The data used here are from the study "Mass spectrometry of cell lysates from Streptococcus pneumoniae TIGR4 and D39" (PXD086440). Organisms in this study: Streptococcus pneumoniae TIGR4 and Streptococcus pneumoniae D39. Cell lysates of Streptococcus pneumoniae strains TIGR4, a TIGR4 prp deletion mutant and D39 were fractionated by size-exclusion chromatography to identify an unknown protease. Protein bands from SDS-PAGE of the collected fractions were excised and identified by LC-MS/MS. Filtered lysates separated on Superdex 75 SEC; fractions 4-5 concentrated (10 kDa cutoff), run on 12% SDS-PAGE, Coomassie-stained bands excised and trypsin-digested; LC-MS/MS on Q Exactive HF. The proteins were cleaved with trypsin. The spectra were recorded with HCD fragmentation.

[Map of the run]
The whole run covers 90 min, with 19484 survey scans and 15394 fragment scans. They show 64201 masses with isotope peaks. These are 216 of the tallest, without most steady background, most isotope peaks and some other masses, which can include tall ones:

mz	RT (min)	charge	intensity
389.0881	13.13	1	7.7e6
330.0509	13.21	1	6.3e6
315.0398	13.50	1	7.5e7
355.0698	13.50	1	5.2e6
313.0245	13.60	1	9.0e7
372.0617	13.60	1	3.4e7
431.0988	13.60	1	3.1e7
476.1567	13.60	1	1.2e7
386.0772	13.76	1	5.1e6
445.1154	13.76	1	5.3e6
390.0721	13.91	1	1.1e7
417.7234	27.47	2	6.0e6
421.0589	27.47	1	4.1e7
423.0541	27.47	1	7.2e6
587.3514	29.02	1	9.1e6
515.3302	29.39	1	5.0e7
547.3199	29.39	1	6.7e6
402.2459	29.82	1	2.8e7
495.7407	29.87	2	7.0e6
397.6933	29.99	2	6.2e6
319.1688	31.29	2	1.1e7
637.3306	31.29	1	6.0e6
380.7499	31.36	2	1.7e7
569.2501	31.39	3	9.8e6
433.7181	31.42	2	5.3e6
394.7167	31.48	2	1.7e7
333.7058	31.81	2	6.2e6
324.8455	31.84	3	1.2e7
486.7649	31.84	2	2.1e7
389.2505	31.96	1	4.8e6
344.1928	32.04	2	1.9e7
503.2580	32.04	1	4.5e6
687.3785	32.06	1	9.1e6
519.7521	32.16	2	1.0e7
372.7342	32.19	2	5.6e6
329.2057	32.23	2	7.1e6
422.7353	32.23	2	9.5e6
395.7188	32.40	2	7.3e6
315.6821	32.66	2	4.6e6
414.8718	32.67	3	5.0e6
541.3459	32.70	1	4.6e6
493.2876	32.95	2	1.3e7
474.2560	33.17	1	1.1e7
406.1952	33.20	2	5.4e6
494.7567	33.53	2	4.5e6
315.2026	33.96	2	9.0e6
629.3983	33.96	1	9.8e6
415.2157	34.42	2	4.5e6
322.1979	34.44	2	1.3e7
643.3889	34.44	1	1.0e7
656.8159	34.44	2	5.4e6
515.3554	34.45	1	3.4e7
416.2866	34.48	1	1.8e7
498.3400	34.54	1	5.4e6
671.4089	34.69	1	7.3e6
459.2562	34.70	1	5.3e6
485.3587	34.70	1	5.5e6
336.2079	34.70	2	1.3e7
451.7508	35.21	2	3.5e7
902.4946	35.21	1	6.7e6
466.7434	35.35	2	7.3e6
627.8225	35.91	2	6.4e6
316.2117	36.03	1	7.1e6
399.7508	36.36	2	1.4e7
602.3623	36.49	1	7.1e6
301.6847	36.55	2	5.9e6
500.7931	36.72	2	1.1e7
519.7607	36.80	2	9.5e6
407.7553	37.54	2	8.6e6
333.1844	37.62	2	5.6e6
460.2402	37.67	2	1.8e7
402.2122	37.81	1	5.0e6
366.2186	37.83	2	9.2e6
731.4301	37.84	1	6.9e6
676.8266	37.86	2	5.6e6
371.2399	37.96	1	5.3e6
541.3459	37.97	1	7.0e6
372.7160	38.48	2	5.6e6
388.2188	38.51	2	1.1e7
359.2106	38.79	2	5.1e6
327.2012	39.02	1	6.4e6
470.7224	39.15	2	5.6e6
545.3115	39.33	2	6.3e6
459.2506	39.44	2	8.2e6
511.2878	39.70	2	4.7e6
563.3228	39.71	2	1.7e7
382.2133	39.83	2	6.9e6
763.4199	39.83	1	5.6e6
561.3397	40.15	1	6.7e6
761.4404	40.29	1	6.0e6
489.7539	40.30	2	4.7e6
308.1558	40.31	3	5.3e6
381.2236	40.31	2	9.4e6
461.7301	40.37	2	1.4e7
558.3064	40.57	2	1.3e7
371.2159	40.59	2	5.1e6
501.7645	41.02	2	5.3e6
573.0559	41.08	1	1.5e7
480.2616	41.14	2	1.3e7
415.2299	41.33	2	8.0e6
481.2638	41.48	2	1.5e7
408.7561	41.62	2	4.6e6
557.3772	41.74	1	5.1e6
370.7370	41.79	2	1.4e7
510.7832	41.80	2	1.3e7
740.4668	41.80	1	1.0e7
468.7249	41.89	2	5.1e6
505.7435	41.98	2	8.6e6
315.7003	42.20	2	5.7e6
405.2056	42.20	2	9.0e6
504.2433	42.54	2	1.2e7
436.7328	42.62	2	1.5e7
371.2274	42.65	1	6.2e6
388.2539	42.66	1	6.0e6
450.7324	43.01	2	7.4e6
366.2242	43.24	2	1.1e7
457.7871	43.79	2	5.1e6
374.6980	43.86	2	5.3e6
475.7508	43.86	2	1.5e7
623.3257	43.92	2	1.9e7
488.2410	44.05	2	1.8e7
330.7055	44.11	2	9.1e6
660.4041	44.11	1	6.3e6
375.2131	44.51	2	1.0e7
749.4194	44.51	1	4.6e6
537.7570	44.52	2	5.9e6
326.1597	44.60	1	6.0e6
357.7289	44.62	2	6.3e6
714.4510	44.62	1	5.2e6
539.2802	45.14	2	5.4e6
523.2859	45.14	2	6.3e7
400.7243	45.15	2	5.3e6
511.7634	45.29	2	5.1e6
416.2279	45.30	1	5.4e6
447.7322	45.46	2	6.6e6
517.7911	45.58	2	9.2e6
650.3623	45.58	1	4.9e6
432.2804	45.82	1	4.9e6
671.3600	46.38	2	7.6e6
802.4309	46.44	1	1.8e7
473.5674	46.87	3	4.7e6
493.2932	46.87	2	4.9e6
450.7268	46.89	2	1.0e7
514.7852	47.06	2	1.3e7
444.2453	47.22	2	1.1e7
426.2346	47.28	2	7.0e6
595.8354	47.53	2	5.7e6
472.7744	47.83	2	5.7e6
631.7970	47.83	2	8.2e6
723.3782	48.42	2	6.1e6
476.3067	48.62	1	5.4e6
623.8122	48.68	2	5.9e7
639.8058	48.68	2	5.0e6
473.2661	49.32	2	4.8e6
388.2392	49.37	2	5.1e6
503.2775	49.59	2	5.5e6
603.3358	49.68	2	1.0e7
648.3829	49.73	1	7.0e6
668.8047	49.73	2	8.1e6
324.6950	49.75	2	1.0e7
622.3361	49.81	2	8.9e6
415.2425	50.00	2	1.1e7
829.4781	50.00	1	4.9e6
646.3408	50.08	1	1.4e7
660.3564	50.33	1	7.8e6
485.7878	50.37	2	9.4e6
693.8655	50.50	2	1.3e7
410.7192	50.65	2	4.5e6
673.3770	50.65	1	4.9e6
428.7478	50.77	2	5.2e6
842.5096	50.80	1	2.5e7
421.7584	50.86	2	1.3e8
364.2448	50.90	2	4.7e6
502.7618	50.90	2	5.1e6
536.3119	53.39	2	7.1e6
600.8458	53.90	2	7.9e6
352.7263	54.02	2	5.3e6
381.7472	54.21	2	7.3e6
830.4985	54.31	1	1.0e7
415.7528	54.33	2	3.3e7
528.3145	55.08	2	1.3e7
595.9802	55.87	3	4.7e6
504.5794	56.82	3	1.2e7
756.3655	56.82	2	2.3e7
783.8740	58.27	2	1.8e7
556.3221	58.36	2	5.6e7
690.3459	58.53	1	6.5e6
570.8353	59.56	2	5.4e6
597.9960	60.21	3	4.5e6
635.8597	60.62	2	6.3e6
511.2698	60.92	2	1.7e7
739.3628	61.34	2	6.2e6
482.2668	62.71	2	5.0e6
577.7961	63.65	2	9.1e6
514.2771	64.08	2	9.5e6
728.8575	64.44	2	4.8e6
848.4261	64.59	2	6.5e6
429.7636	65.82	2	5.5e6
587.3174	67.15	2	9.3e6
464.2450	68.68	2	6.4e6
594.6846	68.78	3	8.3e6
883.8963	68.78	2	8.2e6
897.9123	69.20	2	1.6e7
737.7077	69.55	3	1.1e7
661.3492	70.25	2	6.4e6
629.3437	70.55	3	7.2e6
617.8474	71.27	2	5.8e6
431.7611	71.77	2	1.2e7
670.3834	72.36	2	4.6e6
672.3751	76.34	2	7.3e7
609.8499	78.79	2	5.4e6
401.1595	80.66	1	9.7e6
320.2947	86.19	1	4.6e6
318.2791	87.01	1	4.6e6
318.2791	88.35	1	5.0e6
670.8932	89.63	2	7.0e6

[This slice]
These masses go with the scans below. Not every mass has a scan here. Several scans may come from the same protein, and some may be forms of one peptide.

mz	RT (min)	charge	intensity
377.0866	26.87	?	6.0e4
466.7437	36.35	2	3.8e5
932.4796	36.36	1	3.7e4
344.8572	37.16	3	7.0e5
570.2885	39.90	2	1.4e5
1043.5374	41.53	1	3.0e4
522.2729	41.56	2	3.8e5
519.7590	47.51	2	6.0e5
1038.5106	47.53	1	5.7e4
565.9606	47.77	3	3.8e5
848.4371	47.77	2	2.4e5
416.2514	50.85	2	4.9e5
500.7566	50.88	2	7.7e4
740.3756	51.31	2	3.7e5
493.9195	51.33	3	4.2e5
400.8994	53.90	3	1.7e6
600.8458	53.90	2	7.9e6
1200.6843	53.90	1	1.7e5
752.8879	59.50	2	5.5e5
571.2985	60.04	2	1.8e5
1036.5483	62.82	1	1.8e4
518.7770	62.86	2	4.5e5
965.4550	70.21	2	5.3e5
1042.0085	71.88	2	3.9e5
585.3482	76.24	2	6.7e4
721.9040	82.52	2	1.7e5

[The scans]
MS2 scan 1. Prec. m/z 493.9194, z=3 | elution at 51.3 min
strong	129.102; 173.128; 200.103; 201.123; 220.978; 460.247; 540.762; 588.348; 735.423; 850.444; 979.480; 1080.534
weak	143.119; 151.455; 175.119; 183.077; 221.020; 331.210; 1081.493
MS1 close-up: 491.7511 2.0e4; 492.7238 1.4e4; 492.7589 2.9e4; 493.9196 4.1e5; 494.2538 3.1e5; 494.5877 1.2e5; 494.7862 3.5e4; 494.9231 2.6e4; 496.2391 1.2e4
Fragment assignments: 175.12: y1, 331.21: y3, 460.25: y4, 588.35: y5, 735.42: y6, 850.44: y7, 979.48: y8, 1080.53: y9, 540.76: y9++, 201.12: b2, 173.13: a2, 200.10: AQ internal
Potential peptides:
  SLAQTEDFKEGVR: secure
From: Trans-2-decenoyl-[acyl-carrier-protein] isomerase (fabM, Q8DR19)

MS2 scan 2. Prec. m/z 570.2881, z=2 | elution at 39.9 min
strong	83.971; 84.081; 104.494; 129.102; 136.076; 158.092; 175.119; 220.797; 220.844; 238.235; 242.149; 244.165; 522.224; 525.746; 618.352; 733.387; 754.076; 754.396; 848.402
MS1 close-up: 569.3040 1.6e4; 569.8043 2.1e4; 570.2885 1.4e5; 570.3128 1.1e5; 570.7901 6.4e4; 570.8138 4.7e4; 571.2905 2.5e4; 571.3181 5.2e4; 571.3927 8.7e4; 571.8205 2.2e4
Fragment assignments: 175.12: y1, 618.35: y6, 733.39: y7, 848.40: y8, 522.22: b4, 158.09: y1-NH3, 84.08: imm K-NH3, 136.08: imm Y
Potential peptides:
  KYDN(+0.98)GTTALR: probable
From: Cell division ATP-binding protein FtsE (ftsE, A0A0H2ZM82)

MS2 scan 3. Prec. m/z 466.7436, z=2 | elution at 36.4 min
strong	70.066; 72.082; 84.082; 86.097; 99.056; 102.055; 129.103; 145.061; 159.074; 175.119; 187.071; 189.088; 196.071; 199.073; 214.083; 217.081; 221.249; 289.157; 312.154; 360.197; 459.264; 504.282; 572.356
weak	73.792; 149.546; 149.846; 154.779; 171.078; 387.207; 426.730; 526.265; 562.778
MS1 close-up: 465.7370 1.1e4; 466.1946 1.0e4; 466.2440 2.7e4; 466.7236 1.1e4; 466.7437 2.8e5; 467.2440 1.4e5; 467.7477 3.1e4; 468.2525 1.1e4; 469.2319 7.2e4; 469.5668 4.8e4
Fragment assignments: 175.12: y1, 289.16: y2, 360.20: y3, 459.26: y4, 572.36: y5, 145.06: b2, 214.08: b3-H2O, 189.09: SE-CO internal, 217.08: SE internal, 72.08: imm V, 86.10: imm L/I, 102.06: imm E
Potential peptides:
  GSSEIVANR: secure
From: Band 7 domain-containing protein (SPD_1962, A0A0H2ZQD8)

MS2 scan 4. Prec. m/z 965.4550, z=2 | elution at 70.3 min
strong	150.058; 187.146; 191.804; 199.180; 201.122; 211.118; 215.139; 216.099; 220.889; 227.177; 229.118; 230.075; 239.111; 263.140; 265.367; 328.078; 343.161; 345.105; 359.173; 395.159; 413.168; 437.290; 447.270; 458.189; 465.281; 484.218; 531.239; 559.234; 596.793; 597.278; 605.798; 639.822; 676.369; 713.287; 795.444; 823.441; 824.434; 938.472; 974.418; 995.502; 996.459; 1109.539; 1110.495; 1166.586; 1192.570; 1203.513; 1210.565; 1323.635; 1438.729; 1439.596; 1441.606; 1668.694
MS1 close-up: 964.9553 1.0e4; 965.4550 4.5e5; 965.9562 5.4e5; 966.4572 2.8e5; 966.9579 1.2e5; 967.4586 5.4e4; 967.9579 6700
Fragment assignments: none made
Potential peptides: no peptide assigned

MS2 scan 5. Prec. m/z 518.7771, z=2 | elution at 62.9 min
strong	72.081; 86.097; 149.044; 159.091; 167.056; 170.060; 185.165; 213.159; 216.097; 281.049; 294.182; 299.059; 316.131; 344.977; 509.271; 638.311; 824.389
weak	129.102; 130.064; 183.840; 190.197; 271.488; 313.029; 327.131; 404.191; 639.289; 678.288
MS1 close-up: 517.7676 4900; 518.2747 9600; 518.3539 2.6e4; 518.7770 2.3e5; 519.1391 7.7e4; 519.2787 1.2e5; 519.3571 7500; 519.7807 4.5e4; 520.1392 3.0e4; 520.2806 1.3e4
Fragment assignments: 294.18: y2, 509.27: y4, 638.31: y5, 824.39: y6, 213.16: b2, 129.10: y1-H2O, 185.17: a2, 216.10: SQ internal, 72.08: imm V, 86.10: imm L/I, 159.09: imm W
Potential peptides:
  LVWESQFK: secure
From: Trans-2-decenoyl-[acyl-carrier-protein] isomerase (fabM, Q8DR19)

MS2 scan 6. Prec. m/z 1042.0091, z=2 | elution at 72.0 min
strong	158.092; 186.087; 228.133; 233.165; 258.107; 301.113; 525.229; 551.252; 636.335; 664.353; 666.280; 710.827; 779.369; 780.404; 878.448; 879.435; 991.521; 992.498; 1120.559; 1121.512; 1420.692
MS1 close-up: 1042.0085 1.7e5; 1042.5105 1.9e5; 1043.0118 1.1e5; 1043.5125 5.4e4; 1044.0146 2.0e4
Fragment assignments: none made
Potential peptides: unidentified

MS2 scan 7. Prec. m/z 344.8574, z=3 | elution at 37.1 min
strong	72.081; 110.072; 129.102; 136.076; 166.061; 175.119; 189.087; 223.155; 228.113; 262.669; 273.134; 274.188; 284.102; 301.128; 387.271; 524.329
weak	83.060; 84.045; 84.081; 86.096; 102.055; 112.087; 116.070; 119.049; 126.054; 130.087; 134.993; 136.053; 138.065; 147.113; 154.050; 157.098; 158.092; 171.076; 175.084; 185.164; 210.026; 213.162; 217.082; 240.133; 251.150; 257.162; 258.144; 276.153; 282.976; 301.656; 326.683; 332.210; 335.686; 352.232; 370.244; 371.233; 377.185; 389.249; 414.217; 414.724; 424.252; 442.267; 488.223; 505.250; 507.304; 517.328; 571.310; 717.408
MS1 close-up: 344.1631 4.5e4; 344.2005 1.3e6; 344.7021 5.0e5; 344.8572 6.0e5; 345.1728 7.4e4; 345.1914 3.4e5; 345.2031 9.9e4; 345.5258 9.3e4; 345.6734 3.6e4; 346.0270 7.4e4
Fragment assignments: 147.11: y1, 276.15: y2, 517.33: y4, 717.41: y6, 129.10: y1-H2O, 130.09: y1-NH3, 258.14: y2-H2O, 371.23: y3-H2O, 414.72: y7-H2O++, 72.08: imm V, 84.05: imm E-H2O, 84.08: imm K-NH3, 86.10: imm L/I, 102.06: imm E
Potential peptides:
  VSEAEKLEK: favoured
From: Trans-2-decenoyl-[acyl-carrier-protein] isomerase (fabM, Q8DR19), if the peptide is right

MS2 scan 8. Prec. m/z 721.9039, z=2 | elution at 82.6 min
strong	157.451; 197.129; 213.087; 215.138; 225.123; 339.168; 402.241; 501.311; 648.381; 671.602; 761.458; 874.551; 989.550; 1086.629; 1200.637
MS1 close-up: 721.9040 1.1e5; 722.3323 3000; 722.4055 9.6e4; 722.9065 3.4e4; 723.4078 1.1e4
Fragment assignments: 402.24: y3, 501.31: y4, 648.38: y5, 761.46: y6, 874.55: y7, 1086.63: y9, 225.12: b2-H2O, 339.17: b3-H2O, 215.14: a2, 213.09: PD internal
Potential peptides:
  EINPDILFVINR: secure
From: Iron-compound ABC transporter, iron-compound-binding protein (SP_1872, A0A0H2URK5)

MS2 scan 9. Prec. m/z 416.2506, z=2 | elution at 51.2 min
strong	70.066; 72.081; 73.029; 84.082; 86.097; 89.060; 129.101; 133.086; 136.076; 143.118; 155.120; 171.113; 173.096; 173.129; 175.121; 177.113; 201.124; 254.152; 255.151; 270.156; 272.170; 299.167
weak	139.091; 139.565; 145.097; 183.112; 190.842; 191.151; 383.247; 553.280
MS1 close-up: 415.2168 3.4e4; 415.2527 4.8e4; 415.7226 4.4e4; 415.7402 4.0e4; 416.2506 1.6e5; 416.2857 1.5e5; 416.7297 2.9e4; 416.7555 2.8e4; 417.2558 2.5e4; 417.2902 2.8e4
Fragment assignments: none made
Potential peptides: no reliable match

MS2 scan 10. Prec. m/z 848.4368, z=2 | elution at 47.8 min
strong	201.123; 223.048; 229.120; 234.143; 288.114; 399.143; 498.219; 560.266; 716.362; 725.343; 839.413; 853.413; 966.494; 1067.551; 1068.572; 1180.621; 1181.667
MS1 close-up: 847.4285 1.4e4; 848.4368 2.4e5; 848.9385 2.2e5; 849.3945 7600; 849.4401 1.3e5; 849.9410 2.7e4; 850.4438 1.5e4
Fragment assignments: 234.14: y2, 560.27: y5, 716.36: y6, 853.41: y7, 966.49: y8, 1067.55: y9, 1180.62: y10, 229.12: b2, 498.22: b5-H2O, 201.12: a2, 839.41: parent-H2O++, 288.11: EGT internal
Potential peptides:
  VEGTEITLHRPNDSK: secure
From: a variant or close relative of Large ribosomal subunit protein uL6 (rplF, Q04MM1)

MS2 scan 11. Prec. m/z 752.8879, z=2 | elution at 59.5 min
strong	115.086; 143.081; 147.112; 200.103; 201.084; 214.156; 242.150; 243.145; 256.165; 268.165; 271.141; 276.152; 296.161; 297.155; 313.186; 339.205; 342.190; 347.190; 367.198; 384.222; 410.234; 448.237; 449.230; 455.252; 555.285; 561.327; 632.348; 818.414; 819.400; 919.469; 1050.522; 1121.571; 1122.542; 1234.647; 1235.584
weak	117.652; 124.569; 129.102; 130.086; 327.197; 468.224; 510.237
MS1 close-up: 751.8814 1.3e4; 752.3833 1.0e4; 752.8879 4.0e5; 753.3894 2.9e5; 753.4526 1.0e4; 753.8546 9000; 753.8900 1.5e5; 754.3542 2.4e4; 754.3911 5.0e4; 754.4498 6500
Fragment assignments: 147.11: y1, 276.15: y2, 347.19: y3, 448.24: y4, 561.33: y5, 818.41: y8, 919.47: y9, 1050.52: y10, 1121.57: y11, 1234.65: y12, 143.08: b2, 271.14: b3, 384.22: b4, 129.10: y1-H2O, 130.09: y1-NH3, 367.20: b4-NH3, 115.09: a2, 243.15: a3, 200.10: AQ internal, 201.08: EA internal, 214.16: QL-CO internal, 242.15: QL internal, 313.19: AQL internal
Potential peptides:
  AAQLAMTGEALTAEK: secure
From: Trans-2-decenoyl-[acyl-carrier-protein] isomerase (fabM, Q8DR19)

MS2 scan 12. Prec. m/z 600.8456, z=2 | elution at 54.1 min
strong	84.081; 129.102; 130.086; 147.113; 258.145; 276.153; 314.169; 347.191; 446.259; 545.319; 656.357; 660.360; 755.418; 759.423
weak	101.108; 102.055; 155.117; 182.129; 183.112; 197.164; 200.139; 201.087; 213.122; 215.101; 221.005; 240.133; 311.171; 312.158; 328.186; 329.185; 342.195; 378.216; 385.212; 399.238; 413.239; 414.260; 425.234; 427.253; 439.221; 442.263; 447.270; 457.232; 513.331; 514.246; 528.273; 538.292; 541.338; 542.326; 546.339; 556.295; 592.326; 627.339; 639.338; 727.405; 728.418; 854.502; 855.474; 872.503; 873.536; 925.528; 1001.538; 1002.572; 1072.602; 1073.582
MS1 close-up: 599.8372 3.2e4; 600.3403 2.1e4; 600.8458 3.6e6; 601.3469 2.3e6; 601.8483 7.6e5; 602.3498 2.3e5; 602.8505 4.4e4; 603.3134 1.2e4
Fragment assignments: 147.11: y1, 276.15: y2, 347.19: y3, 446.26: y4, 545.32: y5, 660.36: y6, 759.42: y7, 872.50: y8, 1001.54: y9, 1072.60: y10, 200.14: b2, 329.19: b3, 442.26: b4, 541.34: b5, 656.36: b6, 755.42: b7, 378.22: b7++, 854.50: b8, 925.53: b9, 129.10: y1-H2O, 130.09: y1-NH3, 258.15: y2-H2O, 855.47: y8-NH3, 182.13: b2-H2O, 183.11: b2-NH3, 311.17: b3-H2O, 312.16: b3-NH3, 425.23: b4-NH3, 639.34: b6-NH3, 101.11: a1, 592.33: parent-NH3++, 201.09: AE internal, 215.10: VD internal, 314.17: AEL internal, 328.19: LVD internal, 413.24: AELV internal, 427.25: LVDV internal, 84.08: imm K-NH3, 102.06: imm E
Potential peptides:
  KAELVDVVAEK: secure
From: Large ribosomal subunit protein uL10 (rplJ, Q04JZ3)

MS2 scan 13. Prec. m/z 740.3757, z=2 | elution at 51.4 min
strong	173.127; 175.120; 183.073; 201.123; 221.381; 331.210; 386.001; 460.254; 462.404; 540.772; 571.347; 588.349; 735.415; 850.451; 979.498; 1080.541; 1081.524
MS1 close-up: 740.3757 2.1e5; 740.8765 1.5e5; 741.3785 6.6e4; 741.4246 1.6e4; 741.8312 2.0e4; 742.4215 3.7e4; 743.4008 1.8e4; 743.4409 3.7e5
The same neutral mass as scan 1, at another charge and at about the same time. Shared peaks include that scan's y3, y4, y5, y6, y7, y8, y9 and y9++.
Fragment assignments: 175.12: y1, 331.21: y3, 460.25: y4, 588.35: y5, 735.42: y6, 850.45: y7, 979.50: y8, 1080.54: y9, 540.77: y9++, 201.12: b2, 173.13: a2
Potential peptides:
  SLAQTEDFKEGVR: secure
From: Trans-2-decenoyl-[acyl-carrier-protein] isomerase (fabM, Q8DR19)

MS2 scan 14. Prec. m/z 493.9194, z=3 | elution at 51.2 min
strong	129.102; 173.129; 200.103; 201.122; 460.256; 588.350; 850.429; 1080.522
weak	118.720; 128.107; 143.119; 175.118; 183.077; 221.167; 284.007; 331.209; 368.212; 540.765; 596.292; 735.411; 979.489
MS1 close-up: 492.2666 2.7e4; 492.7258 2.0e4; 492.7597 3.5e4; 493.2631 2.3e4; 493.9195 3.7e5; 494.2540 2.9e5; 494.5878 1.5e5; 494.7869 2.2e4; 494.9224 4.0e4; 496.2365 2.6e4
The same precursor as scan 1 and at about the same time. Shared peaks include scan 1's y3, y4, y5, y6, y7, y8, y9 and y9++.
Fragment assignments: 175.12: y1, 331.21: y3, 460.26: y4, 588.35: y5, 735.41: y6, 368.21: y6++, 850.43: y7, 979.49: y8, 1080.52: y9, 540.77: y9++, 201.12: b2, 596.29: y10-NH3++, 173.13: a2, 200.10: AQ internal
Potential peptides:
  SLAQTEDFKEGVR: secure
From: Trans-2-decenoyl-[acyl-carrier-protein] isomerase (fabM, Q8DR19)

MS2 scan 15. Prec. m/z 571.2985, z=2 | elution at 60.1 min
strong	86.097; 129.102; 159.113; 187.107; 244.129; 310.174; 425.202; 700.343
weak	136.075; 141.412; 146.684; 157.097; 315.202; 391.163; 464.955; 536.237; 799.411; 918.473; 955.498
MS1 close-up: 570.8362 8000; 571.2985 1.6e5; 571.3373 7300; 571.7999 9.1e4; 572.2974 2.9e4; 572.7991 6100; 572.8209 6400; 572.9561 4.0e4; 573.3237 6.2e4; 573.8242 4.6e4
Fragment assignments: 310.17: y2, 425.20: y3, 700.34: y5, 799.41: y6, 955.50: y8, 187.11: b2, 244.13: b3, 129.10: y1-H2O, 536.24: y4-NH3, 159.11: a2, 157.10: VG internal, 391.16: FQD internal, 136.08: imm Y
Potential peptides:
  SVGVVFQDYK: secure
From: Cell division ATP-binding protein FtsE (ftsE, A0A0H2ZM82)

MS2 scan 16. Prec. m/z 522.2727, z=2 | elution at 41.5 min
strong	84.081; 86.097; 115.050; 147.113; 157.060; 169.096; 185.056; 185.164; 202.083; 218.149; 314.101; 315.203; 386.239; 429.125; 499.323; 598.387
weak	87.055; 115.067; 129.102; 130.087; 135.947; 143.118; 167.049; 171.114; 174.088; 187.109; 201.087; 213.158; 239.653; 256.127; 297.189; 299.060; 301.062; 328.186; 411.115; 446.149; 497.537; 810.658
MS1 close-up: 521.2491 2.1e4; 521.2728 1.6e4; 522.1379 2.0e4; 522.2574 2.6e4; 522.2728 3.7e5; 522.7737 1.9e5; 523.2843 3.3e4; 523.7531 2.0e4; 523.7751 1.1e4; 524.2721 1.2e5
Fragment assignments: 147.11: y1, 218.15: y2, 315.20: y3, 386.24: y4, 499.32: y5, 598.39: y6, 202.08: b2, 446.15: b4, 129.10: y1-H2O, 130.09: y1-NH3, 297.19: y3-H2O, 185.06: b2-NH3, 314.10: b3-NH3, 429.13: b4-NH3, 174.09: a2, 169.10: AP internal, 185.16: VI-CO internal, 213.16: VI internal, 328.19: DVI internal, 84.08: imm K-NH3, 86.10: imm L/I, 87.06: imm N
Potential peptides:
  SNEDVIAPAK: secure
From: Large ribosomal subunit protein uL10 (rplJ, Q04JZ3)

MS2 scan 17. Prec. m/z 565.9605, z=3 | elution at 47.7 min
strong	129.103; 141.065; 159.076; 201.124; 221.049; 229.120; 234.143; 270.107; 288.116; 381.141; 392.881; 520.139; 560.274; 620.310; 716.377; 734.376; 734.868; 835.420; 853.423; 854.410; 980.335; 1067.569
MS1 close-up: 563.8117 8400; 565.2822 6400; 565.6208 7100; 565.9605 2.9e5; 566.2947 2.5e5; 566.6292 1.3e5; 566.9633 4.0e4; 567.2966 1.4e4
The same neutral mass as scan 10, at another charge and at about the same time. Shared peaks include scan 10's b2, y2, y5, y6, y7 and y9.
Fragment assignments: 234.14: y2, 560.27: y5, 716.38: y6, 853.42: y7, 1067.57: y9, 734.38: y13++, 229.12: b2, 129.10: y1-H2O, 835.42: y7-H2O, 201.12: a2, 141.07: GT-H2O internal, 159.08: GT internal
Potential peptides:
  VEGTEITLHRPNDSK: probable
From: a variant or close relative of Large ribosomal subunit protein uL6 (rplF, Q04MM1)

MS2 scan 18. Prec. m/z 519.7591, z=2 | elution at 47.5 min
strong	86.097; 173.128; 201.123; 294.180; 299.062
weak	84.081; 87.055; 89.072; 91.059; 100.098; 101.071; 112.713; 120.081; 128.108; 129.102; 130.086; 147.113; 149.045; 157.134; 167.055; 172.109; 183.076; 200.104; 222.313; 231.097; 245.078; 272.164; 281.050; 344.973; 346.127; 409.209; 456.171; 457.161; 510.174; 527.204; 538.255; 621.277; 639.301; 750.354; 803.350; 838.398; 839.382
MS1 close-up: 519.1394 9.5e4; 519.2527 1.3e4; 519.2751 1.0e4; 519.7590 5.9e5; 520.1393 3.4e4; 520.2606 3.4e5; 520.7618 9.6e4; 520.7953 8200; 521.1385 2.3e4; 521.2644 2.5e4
Against scan 1, this peptide measures about 441.23 Da lighter. Shared peaks include scan 1's b2. Shifted by that mass: scan 1's y5 to 147.11 (y1 here), y7 to 409.21 (y3 here), y8 to 538.26 (y4 here), y9 to 639.30 (y5 here).
Fragment assignments: 147.11: y1, 294.18: y2, 409.21: y3, 538.26: y4, 639.30: y5, 838.40: y7, 201.12: b2, 272.16: b3, 129.10: y1-H2O, 130.09: y1-NH3, 621.28: y5-H2O, 173.13: a2, 172.11: AQ-CO internal, 200.10: AQ internal, 231.10: TE internal, 245.08: ED internal, 346.13: TED internal, 84.08: imm K-NH3, 86.10: imm L/I, 101.07: imm Q, 120.08: imm F
Potential peptides:
  SLAQTEDFK: secure
From: Trans-2-decenoyl-[acyl-carrier-protein] isomerase (fabM, Q8DR19)

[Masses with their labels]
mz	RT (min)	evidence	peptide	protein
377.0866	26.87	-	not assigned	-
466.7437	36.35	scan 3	GSSEIVANR	Band 7 domain-containing protein (A0A0H2ZQD8)
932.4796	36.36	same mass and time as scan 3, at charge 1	GSSEIVANR	Band 7 domain-containing protein (A0A0H2ZQD8)
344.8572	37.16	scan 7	VSEAEKLEK (uncertain)	fabM, if the peptide is right
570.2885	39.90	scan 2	KYDN(+0.98)GTTALR	ftsE
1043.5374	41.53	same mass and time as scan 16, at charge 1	SNEDVIAPAK	rplJ
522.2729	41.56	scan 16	SNEDVIAPAK	rplJ
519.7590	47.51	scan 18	SLAQTEDFK	fabM
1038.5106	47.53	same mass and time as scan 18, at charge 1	SLAQTEDFK	fabM
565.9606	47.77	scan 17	VEGTEITLHRPNDSK	a variant or close relative of rplF
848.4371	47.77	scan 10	VEGTEITLHRPNDSK	a variant or close relative of rplF
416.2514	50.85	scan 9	not assigned	-
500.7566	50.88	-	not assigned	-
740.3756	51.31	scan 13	SLAQTEDFKEGVR	fabM
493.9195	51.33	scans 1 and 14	SLAQTEDFKEGVR	fabM
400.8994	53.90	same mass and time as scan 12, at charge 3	KAELVDVVAEK	rplJ
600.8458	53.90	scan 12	KAELVDVVAEK	rplJ
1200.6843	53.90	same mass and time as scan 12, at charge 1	KAELVDVVAEK	rplJ
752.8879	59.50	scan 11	AAQLAMTGEALTAEK	fabM
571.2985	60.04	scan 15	SVGVVFQDYK	ftsE
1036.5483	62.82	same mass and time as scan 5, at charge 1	LVWESQFK	fabM
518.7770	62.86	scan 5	LVWESQFK	fabM
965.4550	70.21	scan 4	not assigned	-
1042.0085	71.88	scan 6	not assigned	-
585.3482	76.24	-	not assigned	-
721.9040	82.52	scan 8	EINPDILFVINR	Iron-compound ABC transporter, iron-compound-binding protein (A0A0H2URK5)

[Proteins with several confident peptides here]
- Scans 1, 5, 11, 13, 14 and 18: 4 peptides of Trans-2-decenoyl-[acyl-carrier-protein] isomerase (fabM, Q8DR19). These scans cover residues 159-173, 214-221 and 236-248 of its 261 residues. Scan 7 may belong here too.
- Scans 2 and 15: 2 peptides of Cell division ATP-binding protein FtsE (ftsE, A0A0H2ZM82). These scans cover residues 12-21 and 82-91 of its 230 residues.
- Scans 12 and 16: 2 peptides of Large ribosomal subunit protein uL10 (rplJ, Q04JZ3). These scans cover residues 9-19 and 86-95 of its 166 residues.